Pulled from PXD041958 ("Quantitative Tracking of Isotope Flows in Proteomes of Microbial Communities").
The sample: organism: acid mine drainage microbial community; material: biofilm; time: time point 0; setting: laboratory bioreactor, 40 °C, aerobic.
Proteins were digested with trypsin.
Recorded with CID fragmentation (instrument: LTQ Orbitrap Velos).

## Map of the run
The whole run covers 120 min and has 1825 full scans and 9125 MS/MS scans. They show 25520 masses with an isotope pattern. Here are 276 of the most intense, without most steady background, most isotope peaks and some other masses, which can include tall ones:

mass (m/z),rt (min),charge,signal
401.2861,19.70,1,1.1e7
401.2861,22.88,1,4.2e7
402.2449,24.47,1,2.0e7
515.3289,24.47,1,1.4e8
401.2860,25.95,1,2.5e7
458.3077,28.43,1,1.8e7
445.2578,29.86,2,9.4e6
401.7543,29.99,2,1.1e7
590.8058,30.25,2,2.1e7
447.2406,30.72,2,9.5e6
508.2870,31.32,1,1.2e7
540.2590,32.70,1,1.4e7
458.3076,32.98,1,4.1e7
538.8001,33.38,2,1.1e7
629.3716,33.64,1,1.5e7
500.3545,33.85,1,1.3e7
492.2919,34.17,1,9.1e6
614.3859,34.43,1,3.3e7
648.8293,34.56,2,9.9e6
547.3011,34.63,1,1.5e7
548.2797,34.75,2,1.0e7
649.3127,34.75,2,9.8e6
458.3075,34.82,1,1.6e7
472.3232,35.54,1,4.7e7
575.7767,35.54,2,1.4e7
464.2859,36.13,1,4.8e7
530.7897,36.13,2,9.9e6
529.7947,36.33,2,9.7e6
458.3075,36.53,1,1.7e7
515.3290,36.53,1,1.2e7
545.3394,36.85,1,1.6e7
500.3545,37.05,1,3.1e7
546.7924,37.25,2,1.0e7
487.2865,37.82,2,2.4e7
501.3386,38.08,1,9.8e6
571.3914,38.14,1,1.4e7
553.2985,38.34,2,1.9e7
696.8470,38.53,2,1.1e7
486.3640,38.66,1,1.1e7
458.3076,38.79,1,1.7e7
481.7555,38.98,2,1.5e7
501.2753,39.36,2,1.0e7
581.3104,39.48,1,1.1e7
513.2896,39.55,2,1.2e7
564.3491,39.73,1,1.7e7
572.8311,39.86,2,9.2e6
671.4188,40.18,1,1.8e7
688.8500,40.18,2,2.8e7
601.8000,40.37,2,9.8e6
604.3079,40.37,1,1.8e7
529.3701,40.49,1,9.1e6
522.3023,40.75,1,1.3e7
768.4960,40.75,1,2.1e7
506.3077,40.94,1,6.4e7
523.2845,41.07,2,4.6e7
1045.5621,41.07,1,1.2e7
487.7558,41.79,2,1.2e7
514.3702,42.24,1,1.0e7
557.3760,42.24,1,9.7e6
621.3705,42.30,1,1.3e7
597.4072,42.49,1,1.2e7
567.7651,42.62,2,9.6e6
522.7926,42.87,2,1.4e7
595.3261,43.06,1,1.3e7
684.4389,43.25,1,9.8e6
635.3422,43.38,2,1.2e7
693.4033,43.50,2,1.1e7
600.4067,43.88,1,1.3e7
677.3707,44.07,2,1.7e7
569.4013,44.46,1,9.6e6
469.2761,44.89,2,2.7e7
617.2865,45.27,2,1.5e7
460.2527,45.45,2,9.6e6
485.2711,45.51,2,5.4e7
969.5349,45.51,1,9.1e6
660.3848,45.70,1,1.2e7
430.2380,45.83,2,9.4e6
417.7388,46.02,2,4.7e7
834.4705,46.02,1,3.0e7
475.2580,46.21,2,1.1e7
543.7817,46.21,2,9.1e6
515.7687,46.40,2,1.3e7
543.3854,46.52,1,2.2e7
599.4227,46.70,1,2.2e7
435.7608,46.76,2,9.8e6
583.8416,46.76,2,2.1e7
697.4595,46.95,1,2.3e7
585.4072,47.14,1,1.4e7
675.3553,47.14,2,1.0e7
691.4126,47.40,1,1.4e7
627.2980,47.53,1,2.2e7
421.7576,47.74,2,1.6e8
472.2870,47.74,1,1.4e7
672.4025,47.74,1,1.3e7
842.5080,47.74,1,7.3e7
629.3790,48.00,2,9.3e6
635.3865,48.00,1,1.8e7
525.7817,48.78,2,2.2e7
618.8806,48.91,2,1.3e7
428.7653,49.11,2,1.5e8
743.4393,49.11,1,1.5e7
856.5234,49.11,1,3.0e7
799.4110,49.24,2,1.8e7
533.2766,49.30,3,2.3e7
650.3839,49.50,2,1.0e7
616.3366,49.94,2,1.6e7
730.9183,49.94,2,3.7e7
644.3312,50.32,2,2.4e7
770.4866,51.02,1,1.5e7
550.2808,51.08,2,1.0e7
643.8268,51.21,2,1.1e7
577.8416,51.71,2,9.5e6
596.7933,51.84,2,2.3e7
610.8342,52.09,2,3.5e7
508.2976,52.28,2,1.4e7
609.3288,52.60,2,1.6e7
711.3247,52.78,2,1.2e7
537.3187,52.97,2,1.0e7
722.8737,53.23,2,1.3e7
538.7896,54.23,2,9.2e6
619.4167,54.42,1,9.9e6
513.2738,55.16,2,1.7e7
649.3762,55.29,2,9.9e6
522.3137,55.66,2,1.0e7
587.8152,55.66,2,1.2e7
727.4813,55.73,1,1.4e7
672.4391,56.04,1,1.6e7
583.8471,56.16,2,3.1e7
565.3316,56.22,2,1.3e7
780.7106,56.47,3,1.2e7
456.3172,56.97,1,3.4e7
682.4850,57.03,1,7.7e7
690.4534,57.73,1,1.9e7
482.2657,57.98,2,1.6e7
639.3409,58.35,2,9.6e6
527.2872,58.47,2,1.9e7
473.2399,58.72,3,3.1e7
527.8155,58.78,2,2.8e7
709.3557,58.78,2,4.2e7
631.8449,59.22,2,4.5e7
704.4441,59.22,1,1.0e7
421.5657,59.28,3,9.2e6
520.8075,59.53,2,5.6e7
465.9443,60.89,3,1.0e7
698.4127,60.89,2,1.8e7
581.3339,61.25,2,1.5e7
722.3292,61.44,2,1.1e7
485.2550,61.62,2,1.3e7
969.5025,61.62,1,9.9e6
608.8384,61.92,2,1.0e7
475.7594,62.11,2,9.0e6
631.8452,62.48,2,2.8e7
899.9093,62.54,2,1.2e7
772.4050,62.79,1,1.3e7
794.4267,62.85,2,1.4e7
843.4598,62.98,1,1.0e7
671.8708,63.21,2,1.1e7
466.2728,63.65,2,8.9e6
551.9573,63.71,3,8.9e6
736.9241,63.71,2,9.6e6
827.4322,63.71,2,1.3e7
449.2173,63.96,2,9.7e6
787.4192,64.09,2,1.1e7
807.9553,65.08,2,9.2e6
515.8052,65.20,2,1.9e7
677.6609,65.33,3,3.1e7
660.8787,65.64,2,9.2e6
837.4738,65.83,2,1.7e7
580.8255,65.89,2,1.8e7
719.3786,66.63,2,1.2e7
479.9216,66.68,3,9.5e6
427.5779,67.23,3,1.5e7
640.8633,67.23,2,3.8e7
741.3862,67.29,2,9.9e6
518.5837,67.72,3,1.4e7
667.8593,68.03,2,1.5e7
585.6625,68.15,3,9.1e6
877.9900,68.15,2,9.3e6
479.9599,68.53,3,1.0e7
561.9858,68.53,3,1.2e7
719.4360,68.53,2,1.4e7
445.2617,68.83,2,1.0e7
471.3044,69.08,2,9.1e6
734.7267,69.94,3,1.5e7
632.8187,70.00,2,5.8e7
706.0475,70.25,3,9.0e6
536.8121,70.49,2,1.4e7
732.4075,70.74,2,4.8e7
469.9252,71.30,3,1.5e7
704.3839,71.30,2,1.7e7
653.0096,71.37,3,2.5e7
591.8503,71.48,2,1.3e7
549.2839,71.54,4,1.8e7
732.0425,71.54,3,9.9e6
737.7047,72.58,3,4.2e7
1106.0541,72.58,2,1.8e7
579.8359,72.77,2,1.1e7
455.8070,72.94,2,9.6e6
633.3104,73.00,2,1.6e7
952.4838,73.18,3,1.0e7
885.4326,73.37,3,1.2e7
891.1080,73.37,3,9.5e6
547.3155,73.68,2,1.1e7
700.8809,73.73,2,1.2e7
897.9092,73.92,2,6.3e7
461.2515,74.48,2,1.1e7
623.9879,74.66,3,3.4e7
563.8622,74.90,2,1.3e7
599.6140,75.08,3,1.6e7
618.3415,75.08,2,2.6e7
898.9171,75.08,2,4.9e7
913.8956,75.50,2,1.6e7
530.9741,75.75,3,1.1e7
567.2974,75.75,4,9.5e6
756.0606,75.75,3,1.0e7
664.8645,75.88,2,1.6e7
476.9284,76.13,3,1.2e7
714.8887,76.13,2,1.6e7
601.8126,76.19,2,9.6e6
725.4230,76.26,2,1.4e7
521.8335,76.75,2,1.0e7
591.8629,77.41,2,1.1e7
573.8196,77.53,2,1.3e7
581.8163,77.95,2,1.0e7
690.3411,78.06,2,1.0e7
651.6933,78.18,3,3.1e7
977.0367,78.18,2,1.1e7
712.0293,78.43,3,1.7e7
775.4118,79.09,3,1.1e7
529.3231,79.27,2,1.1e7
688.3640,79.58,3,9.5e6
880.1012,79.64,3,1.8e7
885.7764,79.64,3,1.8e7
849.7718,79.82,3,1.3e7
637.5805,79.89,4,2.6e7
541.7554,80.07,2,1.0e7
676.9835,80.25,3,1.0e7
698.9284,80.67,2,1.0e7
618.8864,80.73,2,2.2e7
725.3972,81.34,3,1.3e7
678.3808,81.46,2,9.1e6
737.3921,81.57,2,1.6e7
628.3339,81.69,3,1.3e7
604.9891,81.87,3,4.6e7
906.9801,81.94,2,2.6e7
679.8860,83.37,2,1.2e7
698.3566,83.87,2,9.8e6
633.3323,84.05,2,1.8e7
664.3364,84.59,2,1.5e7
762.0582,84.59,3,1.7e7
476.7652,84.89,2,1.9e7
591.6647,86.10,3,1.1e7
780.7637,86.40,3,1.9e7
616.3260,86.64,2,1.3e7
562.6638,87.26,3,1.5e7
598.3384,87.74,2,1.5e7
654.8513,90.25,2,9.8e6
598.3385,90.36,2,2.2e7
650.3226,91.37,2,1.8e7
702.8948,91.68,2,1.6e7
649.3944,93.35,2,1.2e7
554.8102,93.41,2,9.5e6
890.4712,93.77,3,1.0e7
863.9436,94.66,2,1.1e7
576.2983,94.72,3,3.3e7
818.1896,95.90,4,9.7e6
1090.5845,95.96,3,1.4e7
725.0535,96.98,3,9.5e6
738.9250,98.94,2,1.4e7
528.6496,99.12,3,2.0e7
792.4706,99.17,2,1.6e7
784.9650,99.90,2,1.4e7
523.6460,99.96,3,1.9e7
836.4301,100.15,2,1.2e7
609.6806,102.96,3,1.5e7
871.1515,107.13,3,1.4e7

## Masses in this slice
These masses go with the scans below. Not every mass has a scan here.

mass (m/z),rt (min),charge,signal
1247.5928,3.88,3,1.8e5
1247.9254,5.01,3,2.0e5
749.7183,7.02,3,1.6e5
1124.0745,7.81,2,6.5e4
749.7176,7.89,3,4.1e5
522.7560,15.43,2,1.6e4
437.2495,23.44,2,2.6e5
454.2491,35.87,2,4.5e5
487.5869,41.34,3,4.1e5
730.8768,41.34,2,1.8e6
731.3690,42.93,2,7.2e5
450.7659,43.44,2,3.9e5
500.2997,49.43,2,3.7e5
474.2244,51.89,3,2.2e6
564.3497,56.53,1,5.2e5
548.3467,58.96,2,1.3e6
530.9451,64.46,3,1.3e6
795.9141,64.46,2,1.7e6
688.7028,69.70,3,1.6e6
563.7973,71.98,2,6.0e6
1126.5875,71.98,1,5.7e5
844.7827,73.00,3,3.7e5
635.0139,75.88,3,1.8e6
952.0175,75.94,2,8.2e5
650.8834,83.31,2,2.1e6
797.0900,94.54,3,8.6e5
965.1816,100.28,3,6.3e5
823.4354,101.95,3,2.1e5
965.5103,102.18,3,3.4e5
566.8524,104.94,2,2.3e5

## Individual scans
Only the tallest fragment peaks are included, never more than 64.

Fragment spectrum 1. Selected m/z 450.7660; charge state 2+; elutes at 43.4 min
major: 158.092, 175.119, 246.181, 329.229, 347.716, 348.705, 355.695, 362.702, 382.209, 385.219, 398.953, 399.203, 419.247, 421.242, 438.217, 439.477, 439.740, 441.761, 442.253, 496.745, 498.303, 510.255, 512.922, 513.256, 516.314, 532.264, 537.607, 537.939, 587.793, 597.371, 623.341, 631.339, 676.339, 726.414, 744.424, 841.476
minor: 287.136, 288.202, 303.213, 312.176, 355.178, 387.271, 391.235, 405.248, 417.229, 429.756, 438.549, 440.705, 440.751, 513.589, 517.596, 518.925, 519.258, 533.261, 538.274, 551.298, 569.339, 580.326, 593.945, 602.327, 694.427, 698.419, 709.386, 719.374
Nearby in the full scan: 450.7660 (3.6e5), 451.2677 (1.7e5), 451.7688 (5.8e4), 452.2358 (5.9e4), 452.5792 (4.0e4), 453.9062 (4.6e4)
Top candidate: RLDEVLR
Match confidence: toss-up, 50%
Competing matches: RLDEVIR [toss-up, 50%]
The I/L forms fit the peaks equally well.
Assignments for the leading candidate: y1-NH3 at 158.09, y1 at 175.12, y2 at 288.20, b3 at 385.22, y3 at 387.27, precursor-H2O^2+ at 441.76, precursor-NH3^2+ at 442.25, y4-H2O at 498.30, y4 at 516.31, y5 at 631.34, a6 at 698.42, b6-NH3 at 709.39, b6 at 726.41, y6 at 744.42

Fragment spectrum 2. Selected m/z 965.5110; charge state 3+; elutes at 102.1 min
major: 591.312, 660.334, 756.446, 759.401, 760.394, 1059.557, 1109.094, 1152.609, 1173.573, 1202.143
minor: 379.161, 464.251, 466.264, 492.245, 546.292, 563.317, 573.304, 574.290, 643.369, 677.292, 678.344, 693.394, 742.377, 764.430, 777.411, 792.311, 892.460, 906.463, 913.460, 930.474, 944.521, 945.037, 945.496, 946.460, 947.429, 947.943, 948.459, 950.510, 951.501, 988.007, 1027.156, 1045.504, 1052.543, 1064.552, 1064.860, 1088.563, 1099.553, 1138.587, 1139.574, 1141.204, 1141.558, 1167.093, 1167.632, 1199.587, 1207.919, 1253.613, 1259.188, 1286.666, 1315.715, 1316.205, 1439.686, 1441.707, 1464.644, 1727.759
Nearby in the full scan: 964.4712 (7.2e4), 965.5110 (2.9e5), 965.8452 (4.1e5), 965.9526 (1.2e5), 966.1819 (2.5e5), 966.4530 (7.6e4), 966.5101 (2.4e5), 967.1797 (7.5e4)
Top candidate: YTNLVSVPIAFDDAQ[Deamidated]VIYNIPGLDKK
Match confidence: long shot, 30%
Competing matches: YTNLVSVPIAFDDAQVIYN[Deamidated]IPGLDKK [long shot, 20%]
The site of the modification is ambiguous.
Assignments for the leading candidate: b3 at 379.16, a4 at 464.25, b4 at 492.25, a5 at 563.32, b5-H2O at 573.30, b5-NH3 at 574.29, b5 at 591.31, b6-H2O at 660.33, b6 at 678.34, b7-H2O at 759.40, b7-NH3 at 760.39, b7 at 777.41, y19^2+ at 1059.56, y20^2+ at 1109.09, y21^2+ at 1152.61, y22^2+ at 1202.14, y24^2+ at 1315.72

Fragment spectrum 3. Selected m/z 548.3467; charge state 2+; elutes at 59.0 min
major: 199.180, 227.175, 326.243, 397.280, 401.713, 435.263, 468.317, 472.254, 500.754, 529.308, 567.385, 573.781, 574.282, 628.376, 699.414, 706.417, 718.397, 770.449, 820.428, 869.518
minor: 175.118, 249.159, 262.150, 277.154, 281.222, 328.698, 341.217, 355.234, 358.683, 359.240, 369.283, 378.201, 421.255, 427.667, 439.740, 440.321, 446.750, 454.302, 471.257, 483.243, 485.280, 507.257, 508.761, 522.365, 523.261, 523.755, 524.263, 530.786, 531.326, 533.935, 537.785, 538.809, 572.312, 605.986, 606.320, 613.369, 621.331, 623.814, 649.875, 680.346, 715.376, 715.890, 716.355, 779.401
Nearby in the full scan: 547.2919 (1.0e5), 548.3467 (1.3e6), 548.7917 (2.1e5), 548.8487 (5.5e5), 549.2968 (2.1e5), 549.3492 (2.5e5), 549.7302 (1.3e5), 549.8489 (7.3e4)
Top candidate: ILVAAVPVASR
Match confidence: near certain, 99%
Competing matches: nothing close
Assignments: y1 at 175.12, a2 at 199.18, b2 at 227.18, y2 at 262.15, b3 at 326.24, int VAAV at 341.22, int LVAA at 355.23, a4 at 369.28, b4 at 397.28, y9^2+ at 435.26, a5 at 440.32, b5 at 468.32, y5 at 529.31, b6 at 567.39, y6 at 628.38, y7 at 699.41, y8 at 770.45, y9 at 869.52

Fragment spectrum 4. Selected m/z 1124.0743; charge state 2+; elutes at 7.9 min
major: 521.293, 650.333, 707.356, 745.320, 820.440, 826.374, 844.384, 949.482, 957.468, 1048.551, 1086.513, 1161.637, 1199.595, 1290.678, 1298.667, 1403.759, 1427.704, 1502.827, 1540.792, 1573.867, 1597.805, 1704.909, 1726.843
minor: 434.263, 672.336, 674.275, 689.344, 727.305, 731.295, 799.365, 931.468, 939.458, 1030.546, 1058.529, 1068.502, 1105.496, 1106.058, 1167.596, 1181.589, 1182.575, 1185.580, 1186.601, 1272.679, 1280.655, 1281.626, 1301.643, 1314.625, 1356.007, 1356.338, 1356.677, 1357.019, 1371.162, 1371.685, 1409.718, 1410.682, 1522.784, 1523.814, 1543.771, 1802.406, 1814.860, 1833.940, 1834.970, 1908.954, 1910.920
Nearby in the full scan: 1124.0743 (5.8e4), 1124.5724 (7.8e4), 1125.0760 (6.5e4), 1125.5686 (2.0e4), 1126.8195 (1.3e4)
Top candidate: IGDGAEMAVLELVELGESLSSK
Match confidence: near certain, 99%
Competing matches: nothing close
Assignments: y4 at 434.26, y5 at 521.29, y6 at 650.33, b7 at 674.28, y7-H2O at 689.34, y7 at 707.36, b8-H2O at 727.31, b8 at 745.32, y8 at 820.44, b9-H2O at 826.37, b9 at 844.38, y9-H2O at 931.47, b10-H2O at 939.46, y9 at 949.48, b10 at 957.47, y10-H2O at 1030.55, y10 at 1048.55, y21-H2O^2+ at 1058.53, b11-H2O at 1068.50, b11 at 1086.51, y11 at 1161.64, b12-H2O at 1181.59, b12 at 1199.60, y12-H2O at 1272.68, b13-H2O at 1280.66, y12 at 1290.68, b13 at 1298.67, y13 at 1403.76, b14 at 1427.70, y14 at 1502.83, b15-H2O at 1522.78, b15 at 1540.79, y15 at 1573.87, b16 at 1597.81, y16 at 1704.91, b17 at 1726.84, y17 at 1833.94, b19-H2O at 1908.95

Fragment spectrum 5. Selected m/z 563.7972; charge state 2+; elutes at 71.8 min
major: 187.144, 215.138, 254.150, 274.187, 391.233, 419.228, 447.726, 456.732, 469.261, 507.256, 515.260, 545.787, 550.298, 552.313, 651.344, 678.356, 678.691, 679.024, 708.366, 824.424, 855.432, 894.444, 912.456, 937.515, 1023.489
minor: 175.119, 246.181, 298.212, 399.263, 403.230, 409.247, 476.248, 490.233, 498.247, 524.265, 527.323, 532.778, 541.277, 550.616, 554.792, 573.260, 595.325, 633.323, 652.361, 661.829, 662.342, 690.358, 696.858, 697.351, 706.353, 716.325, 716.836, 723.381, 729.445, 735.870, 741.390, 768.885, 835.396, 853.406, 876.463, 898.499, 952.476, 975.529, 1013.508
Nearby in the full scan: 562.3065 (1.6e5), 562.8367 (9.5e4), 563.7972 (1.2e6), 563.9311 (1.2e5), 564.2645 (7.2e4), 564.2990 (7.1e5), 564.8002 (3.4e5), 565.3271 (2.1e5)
Top candidate: LTGFGTFEVR
Match confidence: near certain, 99%
Competing matches: nothing close
Assignments: y1 at 175.12, a2 at 187.14, b2 at 215.14, b3-H2O at 254.15, y2 at 274.19, a4 at 391.23, y3 at 403.23, b4 at 419.23, y8-H2O^2+ at 447.73, y8^2+ at 456.73, b5 at 476.25, y9-H2O^2+ at 498.25, y9^2+ at 507.26, y4 at 550.30, precursor-H2O^2+ at 554.79, y5 at 651.34, y6-H2O at 690.36, b7-H2O at 706.35, y6 at 708.37, b8-H2O at 835.40, b8 at 853.41, y7 at 855.43, y8-H2O at 894.44, y8 at 912.46, b9 at 952.48, y9 at 1013.51

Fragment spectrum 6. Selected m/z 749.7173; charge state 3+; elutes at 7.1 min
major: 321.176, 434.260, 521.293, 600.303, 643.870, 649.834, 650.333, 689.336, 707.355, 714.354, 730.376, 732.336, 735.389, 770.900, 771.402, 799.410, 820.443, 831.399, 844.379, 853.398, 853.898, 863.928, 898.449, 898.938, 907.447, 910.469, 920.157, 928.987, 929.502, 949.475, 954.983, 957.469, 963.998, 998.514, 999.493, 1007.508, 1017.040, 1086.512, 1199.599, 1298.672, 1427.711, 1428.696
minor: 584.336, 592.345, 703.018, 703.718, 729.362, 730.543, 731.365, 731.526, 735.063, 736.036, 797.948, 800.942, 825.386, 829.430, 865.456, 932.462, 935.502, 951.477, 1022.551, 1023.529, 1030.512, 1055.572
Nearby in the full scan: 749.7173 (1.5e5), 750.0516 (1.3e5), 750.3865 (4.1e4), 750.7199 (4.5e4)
The same neutral mass as scan 4, in a different charge state. Shared peaks include that scan's b13, b14, y4, y5, y6, y7, y8 and y9.
Top candidate: IGDGAEMAVLELVELGESLSSK
Match confidence: near certain, 99%
Competing matches: nothing close
Assignments: y3 at 321.18, y4 at 434.26, y5 at 521.29, y6 at 650.33, y7-H2O at 689.34, y7 at 707.36, y8 at 820.44, b9 at 844.38, y9-NH3 at 932.46, y9 at 949.48, b10 at 957.47, y20-NH3^2+ at 1030.51, b11 at 1086.51, b12 at 1199.60, b13 at 1298.67, b14 at 1427.71

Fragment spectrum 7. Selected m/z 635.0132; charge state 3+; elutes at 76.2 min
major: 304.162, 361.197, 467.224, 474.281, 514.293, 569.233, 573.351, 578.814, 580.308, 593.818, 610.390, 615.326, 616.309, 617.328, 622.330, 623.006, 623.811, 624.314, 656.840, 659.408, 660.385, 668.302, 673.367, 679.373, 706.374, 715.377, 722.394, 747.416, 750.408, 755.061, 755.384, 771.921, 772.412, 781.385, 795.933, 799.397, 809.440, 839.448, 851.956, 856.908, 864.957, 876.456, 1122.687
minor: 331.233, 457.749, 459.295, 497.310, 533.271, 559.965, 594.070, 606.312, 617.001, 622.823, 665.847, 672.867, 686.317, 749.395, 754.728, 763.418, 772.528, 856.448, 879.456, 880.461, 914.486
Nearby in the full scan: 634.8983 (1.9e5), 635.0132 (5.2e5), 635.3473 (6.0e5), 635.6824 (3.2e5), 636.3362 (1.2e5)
Top candidate: VTSVDKANVLESSVLWR
Match confidence: near certain, 99%
Competing matches: nothing close
Assignments: y2 at 361.20, b9^2+ at 457.75, y3 at 474.28, b10^2+ at 514.29, y4 at 573.35, b11^2+ at 578.81, b12^2+ at 622.33, b13-H2O^2+ at 656.84, y5 at 660.39, b13^2+ at 665.85, b14-H2O^2+ at 706.37, b14^2+ at 715.38, y6 at 747.42, b15-NH3^2+ at 763.42, b15^2+ at 771.92, y15^2+ at 851.96, b16-NH3^2+ at 856.45, b16^2+ at 864.96, y7 at 876.46, b9 at 914.49

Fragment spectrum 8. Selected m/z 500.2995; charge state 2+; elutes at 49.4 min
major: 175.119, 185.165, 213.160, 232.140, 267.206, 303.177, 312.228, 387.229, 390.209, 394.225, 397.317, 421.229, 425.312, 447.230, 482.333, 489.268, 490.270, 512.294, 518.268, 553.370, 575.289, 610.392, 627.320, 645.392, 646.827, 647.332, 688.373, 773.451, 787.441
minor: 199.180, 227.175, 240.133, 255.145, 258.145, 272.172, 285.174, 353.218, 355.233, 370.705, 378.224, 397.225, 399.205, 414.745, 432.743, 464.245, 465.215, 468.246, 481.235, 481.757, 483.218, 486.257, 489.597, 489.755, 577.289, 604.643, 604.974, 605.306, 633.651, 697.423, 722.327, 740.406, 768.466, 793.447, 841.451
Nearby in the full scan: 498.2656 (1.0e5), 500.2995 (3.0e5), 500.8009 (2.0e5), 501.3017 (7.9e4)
Top candidate: no peptide assigned

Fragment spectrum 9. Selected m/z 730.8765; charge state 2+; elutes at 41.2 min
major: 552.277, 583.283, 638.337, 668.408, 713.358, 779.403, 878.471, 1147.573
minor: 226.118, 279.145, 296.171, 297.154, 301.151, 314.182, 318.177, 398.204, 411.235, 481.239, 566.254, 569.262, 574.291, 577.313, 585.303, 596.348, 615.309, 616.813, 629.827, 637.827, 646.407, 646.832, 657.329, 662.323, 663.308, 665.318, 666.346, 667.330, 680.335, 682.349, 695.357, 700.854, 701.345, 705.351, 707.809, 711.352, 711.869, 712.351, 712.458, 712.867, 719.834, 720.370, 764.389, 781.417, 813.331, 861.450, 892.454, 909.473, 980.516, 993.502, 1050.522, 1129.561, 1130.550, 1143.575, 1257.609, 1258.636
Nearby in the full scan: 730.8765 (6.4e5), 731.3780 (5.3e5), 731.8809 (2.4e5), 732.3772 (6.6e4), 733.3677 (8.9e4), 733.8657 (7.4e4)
Top candidate: ANKPGDVVQAYNGK
Match confidence: near certain, 99%
Competing matches: nothing close
Assignments: b3-H2O at 296.17, b3-NH3 at 297.15, y3-NH3 at 301.15, b3 at 314.18, y3 at 318.18, int KPGD at 398.20, b4 at 411.24, y4 at 481.24, y5 at 552.28, b6-NH3 at 566.25, y11^2+ at 574.29, b6 at 583.28, y12-NH3^2+ at 629.83, y12^2+ at 638.34, y6-NH3 at 663.31, b7-NH3 at 665.32, y6 at 680.34, b7 at 682.35, y13^2+ at 695.36, b8-NH3 at 764.39, y7 at 779.40, b8 at 781.42, y8-NH3 at 861.45, y8 at 878.47, b9-NH3 at 892.45, b9 at 909.47, b10 at 980.52, y9 at 993.50, y10 at 1050.52, y11-H2O at 1129.56, y11-NH3 at 1130.55, b11 at 1143.58, y11 at 1147.57, b12 at 1257.61, y12-NH3 at 1258.64

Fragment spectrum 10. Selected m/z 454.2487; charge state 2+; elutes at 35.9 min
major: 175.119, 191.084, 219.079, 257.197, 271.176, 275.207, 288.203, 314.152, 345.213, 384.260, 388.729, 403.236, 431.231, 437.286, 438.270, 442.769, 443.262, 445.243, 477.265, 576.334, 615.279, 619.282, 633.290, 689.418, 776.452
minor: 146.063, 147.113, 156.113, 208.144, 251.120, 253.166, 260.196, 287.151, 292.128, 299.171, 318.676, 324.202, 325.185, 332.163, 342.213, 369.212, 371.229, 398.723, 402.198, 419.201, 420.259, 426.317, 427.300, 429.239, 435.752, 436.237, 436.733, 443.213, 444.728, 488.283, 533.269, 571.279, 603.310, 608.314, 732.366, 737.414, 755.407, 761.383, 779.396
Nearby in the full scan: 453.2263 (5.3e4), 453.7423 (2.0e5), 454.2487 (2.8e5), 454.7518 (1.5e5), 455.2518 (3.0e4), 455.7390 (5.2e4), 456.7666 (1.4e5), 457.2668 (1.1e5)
Top candidate: MSLVSDKK
Match confidence: near certain, 99%
Competing matches: nothing close
Assignments: y1 at 147.11, a2 at 191.08, b2 at 219.08, y2-H2O at 257.20, y2 at 275.21, b3-H2O at 314.15, b3 at 332.16, y6^2+ at 345.21, y7^2+ at 388.73, a4 at 403.24, b4 at 431.23, precursor-H2O^2+ at 445.24, y4 at 477.27, y5 at 576.33, b6-H2O at 615.28, b6 at 633.29, y6 at 689.42, b7 at 761.38, y7 at 776.45

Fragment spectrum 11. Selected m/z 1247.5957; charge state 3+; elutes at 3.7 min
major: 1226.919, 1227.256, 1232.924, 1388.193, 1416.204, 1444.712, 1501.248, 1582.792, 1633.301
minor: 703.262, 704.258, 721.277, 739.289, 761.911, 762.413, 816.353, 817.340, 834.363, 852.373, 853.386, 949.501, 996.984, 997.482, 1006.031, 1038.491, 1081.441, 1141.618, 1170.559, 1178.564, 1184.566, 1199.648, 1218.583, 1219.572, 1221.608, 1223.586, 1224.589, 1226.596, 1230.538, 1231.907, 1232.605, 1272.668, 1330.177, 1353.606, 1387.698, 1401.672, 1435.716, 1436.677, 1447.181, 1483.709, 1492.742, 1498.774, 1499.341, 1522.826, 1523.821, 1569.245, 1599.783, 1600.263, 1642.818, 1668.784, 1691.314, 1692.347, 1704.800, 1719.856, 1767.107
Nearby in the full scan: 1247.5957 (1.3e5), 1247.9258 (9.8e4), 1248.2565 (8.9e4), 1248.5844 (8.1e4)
Top candidate: STNGDTYLGGDDFDSALIDFIASSYLQEAGIDLKK isolated at M+1
Match confidence: very likely, 90%
Competing matches: nothing close
Assignments: b7-H2O at 721.28, b7 at 739.29, y14^2+ at 761.91, y14^2+ M+1 at 762.41, b8-H2O at 834.36, b8 at 852.37, y17^2+ at 949.50, y18^2+ at 1006.03, b11 at 1081.44, y21^2+ at 1141.62, y33^3+ at 1184.57, y23^2+ at 1272.67, y24^2+ at 1330.18, y25^2+ at 1387.70, y25^2+ M+1 at 1388.19, y26^2+ at 1416.20, y27-H2O^2+ at 1435.72, y27^2+ at 1444.71, y28-NH3^2+ at 1492.74, y28^2+ at 1501.25, y14 at 1522.83, y14 M+1 at 1523.82, y29^2+ at 1582.79, y30^2+ at 1633.30

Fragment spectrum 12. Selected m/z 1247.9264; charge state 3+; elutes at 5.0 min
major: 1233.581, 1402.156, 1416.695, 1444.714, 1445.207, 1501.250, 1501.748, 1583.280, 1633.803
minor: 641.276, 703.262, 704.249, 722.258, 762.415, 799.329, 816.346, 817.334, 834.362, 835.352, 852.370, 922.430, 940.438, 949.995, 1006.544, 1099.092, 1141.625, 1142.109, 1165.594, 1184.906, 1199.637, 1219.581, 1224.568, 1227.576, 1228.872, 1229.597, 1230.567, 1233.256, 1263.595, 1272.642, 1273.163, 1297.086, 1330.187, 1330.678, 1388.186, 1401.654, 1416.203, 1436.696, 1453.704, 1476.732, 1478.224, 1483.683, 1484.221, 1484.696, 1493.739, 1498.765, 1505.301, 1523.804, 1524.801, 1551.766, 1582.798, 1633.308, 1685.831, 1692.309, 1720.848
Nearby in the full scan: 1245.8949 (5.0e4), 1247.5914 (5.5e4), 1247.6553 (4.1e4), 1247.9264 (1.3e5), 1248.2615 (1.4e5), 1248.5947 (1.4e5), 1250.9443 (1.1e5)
Top candidate: STNGDTYLGGDDFDSALIDFIASSYLQ[Deamidated]EAGIDLKK isolated at M+1
Match confidence: very likely, 90%
Competing matches: nothing close
Assignments: b7-NH3 at 722.26, y14^2+ at 762.42, b8-H2O at 834.36, b8-NH3 at 835.35, b8 at 852.37, y17^2+ at 950.00, y18^2+ at 1006.54, y21^2+ at 1142.11, y33^3+ at 1184.91, y22^2+ at 1199.64, y23^2+ at 1273.16, y24^2+ at 1330.68, y25^2+ at 1388.19, y26^2+ at 1416.70, y27-NH3^2+ at 1436.70, y27^2+ at 1445.21, y28^2+ at 1501.75, y14 at 1523.80, y14 M+1 at 1524.80, y29^2+ at 1583.28, y30^2+ at 1633.80

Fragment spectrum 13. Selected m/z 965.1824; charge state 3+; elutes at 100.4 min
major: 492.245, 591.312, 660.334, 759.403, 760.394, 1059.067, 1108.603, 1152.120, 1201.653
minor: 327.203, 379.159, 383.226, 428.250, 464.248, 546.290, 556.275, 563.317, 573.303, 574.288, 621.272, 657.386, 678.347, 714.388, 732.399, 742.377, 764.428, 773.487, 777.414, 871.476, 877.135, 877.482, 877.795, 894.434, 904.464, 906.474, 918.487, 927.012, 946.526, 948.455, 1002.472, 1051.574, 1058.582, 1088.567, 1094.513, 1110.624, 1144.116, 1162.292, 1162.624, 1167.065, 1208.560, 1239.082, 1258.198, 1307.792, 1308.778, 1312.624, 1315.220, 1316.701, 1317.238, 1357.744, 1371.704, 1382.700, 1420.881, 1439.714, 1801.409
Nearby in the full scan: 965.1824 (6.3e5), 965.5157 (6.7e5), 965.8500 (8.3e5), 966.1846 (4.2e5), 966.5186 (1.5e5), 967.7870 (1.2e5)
Top candidate: YTNLVSVPIAFDDAQVIYNIPGLDKK
Match confidence: very likely, 90%
Competing matches: nothing close
Assignments: int NLV at 327.20, b3 at 379.16, int VSVP at 383.23, int TNLV at 428.25, a4 at 464.25, b4 at 492.25, a5 at 563.32, b5-H2O at 573.30, b5-NH3 at 574.29, b5 at 591.31, y6 at 657.39, b6-H2O at 660.33, b6 at 678.35, b7-H2O at 759.40, b7-NH3 at 760.39, b7 at 777.41, y16^2+ at 918.49, b10 at 1058.58, y19^2+ at 1059.07, y20^2+ at 1108.60, y21^2+ at 1152.12, y22^2+ at 1201.65, y23^2+ at 1258.20, y24^2+ at 1315.22

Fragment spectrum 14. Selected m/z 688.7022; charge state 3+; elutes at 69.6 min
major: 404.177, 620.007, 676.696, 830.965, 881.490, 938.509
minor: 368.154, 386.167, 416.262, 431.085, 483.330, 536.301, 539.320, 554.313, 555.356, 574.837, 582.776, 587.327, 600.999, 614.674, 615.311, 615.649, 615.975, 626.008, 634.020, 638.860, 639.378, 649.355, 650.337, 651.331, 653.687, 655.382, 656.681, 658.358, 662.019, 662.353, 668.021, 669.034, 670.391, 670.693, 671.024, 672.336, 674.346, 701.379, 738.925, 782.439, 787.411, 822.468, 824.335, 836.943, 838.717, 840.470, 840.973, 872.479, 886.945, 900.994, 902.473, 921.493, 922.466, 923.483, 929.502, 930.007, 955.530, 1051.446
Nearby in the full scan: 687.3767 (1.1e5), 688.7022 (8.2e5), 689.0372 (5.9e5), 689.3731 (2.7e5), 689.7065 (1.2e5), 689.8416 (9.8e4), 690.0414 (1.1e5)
Top candidate: STNTPSSLQAPHIQ[Deamidated]EIVIK
Match confidence: likely, 75%
Competing matches: nothing close
Assignments: b4-H2O at 386.17, b4 at 404.18, y9^2+ at 539.32, y10^2+ at 574.84, y17^3+ at 626.01, y11^2+ at 638.86, y13^2+ at 738.93, y14^2+ at 782.44, y15^2+ at 830.97, y16-H2O^2+ at 872.48, y16^2+ at 881.49, y17-H2O^2+ at 929.50, y17-NH3^2+ at 930.01, y17^2+ at 938.51

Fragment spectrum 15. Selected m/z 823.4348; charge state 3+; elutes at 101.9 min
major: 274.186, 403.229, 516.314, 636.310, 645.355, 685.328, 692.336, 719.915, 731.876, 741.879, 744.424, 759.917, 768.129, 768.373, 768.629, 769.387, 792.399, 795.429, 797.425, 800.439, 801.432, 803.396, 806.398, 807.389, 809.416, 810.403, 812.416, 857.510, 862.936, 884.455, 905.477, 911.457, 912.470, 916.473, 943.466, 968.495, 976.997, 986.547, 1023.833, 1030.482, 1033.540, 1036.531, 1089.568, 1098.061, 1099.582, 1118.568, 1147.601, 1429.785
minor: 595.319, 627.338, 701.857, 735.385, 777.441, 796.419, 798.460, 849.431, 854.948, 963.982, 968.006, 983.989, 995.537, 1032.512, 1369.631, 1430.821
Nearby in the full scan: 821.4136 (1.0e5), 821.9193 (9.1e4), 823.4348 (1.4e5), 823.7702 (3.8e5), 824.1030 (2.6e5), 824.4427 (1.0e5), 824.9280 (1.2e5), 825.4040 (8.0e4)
Top candidate: LNKVDMVDDPELLELVELEVR
Match confidence: near certain, 99%
Competing matches: nothing close
Assignments: y2 at 274.19, y3 at 403.23, y4 at 516.31, y5-H2O at 627.34, y5 at 645.36, b12^2+ at 685.33, y12^2+ at 719.92, b13^2+ at 741.88, y6 at 744.42, b7 at 800.44, b14^2+ at 806.40, y7 at 857.51, b15^2+ at 862.94, y15^2+ at 884.46, b16^2+ at 912.47, b17-H2O^2+ at 968.01, b17-NH3^2+ at 968.50, b17^2+ at 977.00, y8 at 986.55, b9 at 1030.48, b18^2+ at 1033.54, b19^2+ at 1098.06, b20^2+ at 1147.60

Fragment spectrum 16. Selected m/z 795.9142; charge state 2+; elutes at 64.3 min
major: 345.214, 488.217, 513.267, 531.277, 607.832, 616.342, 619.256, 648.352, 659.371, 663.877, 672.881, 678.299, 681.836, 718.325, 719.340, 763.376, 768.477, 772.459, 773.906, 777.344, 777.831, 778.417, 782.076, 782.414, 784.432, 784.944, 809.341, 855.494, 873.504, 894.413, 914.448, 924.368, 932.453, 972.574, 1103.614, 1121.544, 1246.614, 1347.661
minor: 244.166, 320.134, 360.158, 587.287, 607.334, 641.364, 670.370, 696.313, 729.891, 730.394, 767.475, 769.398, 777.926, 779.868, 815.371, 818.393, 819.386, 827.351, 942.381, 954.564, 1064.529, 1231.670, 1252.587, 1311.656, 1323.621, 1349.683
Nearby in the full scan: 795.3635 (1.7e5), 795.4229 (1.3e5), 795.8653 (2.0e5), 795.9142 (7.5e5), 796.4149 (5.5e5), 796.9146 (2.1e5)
Top candidate: MDIQMVTLKGETPK
Match confidence: near certain, 99%
Competing matches: nothing close
Assignments: y2 at 244.17, y3 at 345.21, b3 at 360.16, b4 at 488.22, y5-H2O at 513.27, y5 at 531.28, y11-H2O^2+ at 607.33, y11-NH3^2+ at 607.83, y11^2+ at 616.34, b5 at 619.26, y6-H2O at 641.36, y6 at 659.37, y12-H2O^2+ at 663.88, y12^2+ at 672.88, b6 at 718.33, y13^2+ at 730.39, y7 at 772.46, y8-H2O at 855.49, y8 at 873.50, b8-H2O at 914.45, b8 at 932.45, y9-H2O at 954.56, y9 at 972.57, y10 at 1103.61, y11 at 1231.67, b11 at 1246.61, b12 at 1347.66

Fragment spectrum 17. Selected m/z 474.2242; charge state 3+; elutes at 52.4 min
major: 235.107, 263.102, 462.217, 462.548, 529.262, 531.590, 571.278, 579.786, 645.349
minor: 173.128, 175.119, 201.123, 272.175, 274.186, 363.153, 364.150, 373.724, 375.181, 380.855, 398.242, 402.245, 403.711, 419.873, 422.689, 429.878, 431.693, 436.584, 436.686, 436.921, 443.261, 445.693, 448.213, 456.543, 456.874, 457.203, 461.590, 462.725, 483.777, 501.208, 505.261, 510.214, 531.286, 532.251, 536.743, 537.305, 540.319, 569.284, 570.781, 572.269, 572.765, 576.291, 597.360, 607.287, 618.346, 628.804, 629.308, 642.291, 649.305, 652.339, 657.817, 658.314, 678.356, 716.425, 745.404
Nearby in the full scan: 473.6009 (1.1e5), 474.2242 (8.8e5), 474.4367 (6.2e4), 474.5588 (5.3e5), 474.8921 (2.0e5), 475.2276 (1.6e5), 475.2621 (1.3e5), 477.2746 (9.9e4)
Top candidate: no reliable match

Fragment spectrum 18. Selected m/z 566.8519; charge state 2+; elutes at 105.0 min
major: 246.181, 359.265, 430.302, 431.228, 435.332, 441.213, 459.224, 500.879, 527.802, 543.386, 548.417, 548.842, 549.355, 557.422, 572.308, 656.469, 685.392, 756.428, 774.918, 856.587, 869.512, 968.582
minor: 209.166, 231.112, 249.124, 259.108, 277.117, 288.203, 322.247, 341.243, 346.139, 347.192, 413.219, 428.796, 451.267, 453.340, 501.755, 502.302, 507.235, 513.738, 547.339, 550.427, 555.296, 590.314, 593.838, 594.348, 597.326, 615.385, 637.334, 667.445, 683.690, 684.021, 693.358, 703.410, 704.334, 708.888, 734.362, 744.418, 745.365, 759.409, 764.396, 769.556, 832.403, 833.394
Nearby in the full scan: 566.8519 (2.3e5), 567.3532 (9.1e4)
Top candidate: EFSLLLALVK
Match confidence: near certain, 99%
Competing matches: nothing close
Assignments: y2 at 246.18, a2 at 249.12, b2-H2O at 259.11, b2 at 277.12, b3-H2O at 346.14, y3 at 359.27, y8^2+ at 428.80, y4 at 430.30, b4-H2O at 459.22, y5 at 543.39, b5-H2O at 572.31, b5 at 590.31, y6 at 656.47, b6-H2O at 685.39, b7-H2O at 756.43, y7 at 769.56, y8 at 856.59, b8-H2O at 869.51, b9-H2O at 968.58

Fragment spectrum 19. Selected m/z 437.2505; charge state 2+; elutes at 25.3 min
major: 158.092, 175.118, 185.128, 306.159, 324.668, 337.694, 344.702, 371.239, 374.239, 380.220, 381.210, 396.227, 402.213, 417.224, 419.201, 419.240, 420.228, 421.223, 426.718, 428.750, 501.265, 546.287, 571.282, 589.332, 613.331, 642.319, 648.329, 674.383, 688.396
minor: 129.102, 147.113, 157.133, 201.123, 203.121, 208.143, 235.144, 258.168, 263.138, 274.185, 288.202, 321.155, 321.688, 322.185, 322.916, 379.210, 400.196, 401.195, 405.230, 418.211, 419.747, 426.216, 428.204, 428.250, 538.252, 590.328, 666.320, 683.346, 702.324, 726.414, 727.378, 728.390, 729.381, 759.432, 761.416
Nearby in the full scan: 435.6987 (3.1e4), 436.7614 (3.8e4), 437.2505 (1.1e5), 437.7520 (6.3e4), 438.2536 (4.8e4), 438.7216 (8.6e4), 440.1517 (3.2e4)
Top candidate: unassigned

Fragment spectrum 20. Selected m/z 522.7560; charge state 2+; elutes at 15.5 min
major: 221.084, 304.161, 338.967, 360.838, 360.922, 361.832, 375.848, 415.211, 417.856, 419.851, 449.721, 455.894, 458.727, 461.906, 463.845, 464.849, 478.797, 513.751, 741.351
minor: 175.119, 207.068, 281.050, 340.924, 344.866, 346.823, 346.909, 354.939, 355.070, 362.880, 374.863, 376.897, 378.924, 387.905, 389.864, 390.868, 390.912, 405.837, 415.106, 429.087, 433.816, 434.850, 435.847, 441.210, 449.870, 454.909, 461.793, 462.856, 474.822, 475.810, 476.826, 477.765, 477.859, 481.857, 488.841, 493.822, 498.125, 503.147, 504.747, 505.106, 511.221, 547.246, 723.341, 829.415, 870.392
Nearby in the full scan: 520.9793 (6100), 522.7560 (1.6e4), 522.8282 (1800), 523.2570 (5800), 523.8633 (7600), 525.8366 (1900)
Top candidate: AGSPGKNEER
Match confidence: toss-up, 60%
Competing matches: nothing close
Assignments: y1 at 175.12, y2 at 304.16, y7^2+ at 415.21, y8-H2O^2+ at 449.72, y8^2+ at 458.73, precursor-H2O^2+ at 513.75, y4 at 547.25, b8-H2O at 723.34, b8 at 741.35, y7 at 829.42, b9 at 870.39

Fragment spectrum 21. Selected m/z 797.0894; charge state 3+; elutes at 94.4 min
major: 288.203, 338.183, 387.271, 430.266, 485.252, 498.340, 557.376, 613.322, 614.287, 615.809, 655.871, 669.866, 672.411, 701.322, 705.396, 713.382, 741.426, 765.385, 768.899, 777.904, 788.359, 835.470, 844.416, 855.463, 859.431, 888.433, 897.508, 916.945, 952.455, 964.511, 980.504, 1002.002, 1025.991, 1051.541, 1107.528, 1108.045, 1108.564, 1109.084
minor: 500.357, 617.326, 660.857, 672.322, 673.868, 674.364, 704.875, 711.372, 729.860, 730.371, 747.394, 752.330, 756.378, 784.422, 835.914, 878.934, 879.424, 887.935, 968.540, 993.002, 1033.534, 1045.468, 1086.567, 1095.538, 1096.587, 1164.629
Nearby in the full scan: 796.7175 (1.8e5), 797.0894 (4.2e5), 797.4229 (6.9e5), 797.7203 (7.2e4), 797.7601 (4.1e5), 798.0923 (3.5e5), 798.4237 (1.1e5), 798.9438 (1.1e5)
Top candidate: TKLSPQELAQEISQ[Deamidated]YDGLVIR
Match confidence: near certain, 99%
Competing matches: nothing close
Assignments: y2 at 288.20, y3 at 387.27, b4 at 430.27, y4 at 500.36, y5 at 557.38, b11^2+ at 613.32, b12-H2O^2+ at 660.86, b12^2+ at 669.87, y6 at 672.41, b13-NH3^2+ at 704.88, y12^2+ at 711.37, b13^2+ at 713.38, b14-H2O^2+ at 768.90, b14^2+ at 777.90, b7 at 784.42, y7 at 835.47, b15^2+ at 859.43, b8 at 897.51, b16^2+ at 916.95, y8 at 964.51, b9 at 968.54, y17^2+ at 980.50, b18-H2O^2+ at 993.00, b18^2+ at 1002.00, y9-H2O at 1033.53, y9 at 1051.54, y10 at 1164.63

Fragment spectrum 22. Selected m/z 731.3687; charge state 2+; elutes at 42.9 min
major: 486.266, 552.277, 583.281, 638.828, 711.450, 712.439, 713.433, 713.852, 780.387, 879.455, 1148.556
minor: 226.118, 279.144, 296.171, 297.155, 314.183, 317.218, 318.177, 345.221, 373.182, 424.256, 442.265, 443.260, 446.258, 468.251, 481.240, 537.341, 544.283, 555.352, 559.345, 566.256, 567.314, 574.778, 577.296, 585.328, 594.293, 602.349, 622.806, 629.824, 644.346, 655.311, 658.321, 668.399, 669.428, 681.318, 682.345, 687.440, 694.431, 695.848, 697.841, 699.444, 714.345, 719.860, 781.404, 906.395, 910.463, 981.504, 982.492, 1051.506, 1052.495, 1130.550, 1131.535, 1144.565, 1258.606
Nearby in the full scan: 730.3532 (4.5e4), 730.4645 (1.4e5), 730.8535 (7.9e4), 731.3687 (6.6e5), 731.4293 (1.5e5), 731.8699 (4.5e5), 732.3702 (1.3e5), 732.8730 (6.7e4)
Against scan 9, this peptide measures about 0.98 Da heavier. The peaks in common include scan 9's b3, b6, b7, y3, y4 and y5. Moved by the same mass: scan 9's b9 to 910.46, b10 to 981.50, b11 to 1144.57, b12 to 1258.61, y6 to 681.32.
Top candidate: ANKPGDVVQ[Deamidated]AYNGK
Match confidence: near certain, 99%
Competing matches: nothing close
Assignments: b3-H2O at 296.17, b3-NH3 at 297.16, b3 at 314.18, y3 at 318.18, b5 at 468.25, y4 at 481.24, y5 at 552.28, b6-NH3 at 566.26, y11^2+ at 574.78, b6 at 583.28, y12-H2O^2+ at 629.82, y12^2+ at 638.83, b13^2+ at 658.32, y6 at 681.32, b7 at 682.35, y13^2+ at 695.85, y7 at 780.39, y8 at 879.46, b9 at 910.46, b10 at 981.50, y10 at 1051.51, y11-H2O at 1130.55, y11-NH3 at 1131.54, b11 at 1144.57, y11 at 1148.56, b12 at 1258.61

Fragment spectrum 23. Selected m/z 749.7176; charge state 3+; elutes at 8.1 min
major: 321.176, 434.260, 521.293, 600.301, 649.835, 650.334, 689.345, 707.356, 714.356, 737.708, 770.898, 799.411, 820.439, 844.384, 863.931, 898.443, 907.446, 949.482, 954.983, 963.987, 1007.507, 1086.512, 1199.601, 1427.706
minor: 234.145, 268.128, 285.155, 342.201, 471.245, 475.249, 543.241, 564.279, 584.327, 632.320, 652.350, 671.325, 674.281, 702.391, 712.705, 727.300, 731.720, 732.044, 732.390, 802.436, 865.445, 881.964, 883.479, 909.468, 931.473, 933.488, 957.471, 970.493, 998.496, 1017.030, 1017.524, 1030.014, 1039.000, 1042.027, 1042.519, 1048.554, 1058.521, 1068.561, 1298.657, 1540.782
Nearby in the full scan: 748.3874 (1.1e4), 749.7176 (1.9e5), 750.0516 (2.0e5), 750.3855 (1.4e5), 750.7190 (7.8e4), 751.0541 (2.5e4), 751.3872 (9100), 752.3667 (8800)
Same precursor as scan 6. The peaks in common include scan 6's b14, y3, y4, y5, y6, y7, y8 and y9.
Top candidate: IGDGAEMAVLELVELGESLSSK
Match confidence: near certain, 99%
Competing matches: nothing close
Assignments: y2 at 234.15, b3-H2O at 268.13, y3 at 321.18, int VLE at 342.20, y4 at 434.26, int ELVE at 471.25, y9^2+ at 475.25, y5 at 521.29, b6 at 543.24, y6-H2O at 632.32, y6 at 650.33, b7 at 674.28, y7-H2O at 689.35, y13^2+ at 702.39, y7 at 707.36, y8-H2O at 802.44, y8 at 820.44, b9 at 844.38, y9-H2O at 931.47, y9 at 949.48, b10 at 957.47, y20-H2O^2+ at 1030.01, y10 at 1048.55, y21-H2O^2+ at 1058.52, b11 at 1086.51, b12 at 1199.60, b13 at 1298.66, b14 at 1427.71, b15 at 1540.78

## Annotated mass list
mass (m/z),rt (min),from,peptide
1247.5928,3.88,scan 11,STNGDTYLGGDDFDSALIDFIASSYLQEAGIDLKK isolated at M+1
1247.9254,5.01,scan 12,STNGDTYLGGDDFDSALIDFIASSYLQ[Deamidated]EAGIDLKK isolated at M+1
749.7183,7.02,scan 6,IGDGAEMAVLELVELGESLSSK
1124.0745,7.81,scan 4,IGDGAEMAVLELVELGESLSSK
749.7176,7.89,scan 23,IGDGAEMAVLELVELGESLSSK
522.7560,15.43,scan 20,AGSPGKNEER (uncertain)
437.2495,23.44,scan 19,unlabelled
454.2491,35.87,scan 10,MSLVSDKK
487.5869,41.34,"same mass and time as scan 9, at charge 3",ANKPGDVVQAYNGK
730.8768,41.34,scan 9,ANKPGDVVQAYNGK
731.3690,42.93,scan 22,ANKPGDVVQ[Deamidated]AYNGK
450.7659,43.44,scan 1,RLDEVLR (I or L uncertain)
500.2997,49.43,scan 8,unlabelled
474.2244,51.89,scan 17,unlabelled
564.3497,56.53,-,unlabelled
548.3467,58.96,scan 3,ILVAAVPVASR
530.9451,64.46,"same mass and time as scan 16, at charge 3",MDIQMVTLKGETPK
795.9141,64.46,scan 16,MDIQMVTLKGETPK
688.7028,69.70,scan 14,STNTPSSLQAPHIQ[Deamidated]EIVIK (uncertain)
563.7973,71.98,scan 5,LTGFGTFEVR
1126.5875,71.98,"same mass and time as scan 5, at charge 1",LTGFGTFEVR
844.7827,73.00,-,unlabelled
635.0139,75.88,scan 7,VTSVDKANVLESSVLWR
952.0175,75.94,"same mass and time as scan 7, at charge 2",VTSVDKANVLESSVLWR
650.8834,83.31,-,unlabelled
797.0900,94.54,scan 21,TKLSPQELAQEISQ[Deamidated]YDGLVIR
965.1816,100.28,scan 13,YTNLVSVPIAFDDAQVIYNIPGLDKK
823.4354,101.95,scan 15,LNKVDMVDDPELLELVELEVR
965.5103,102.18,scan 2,YTNLVSVPIAFDDAQ[Deamidated]VIYNIPGLDKK (only a guess)
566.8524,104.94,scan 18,EFSLLLALVK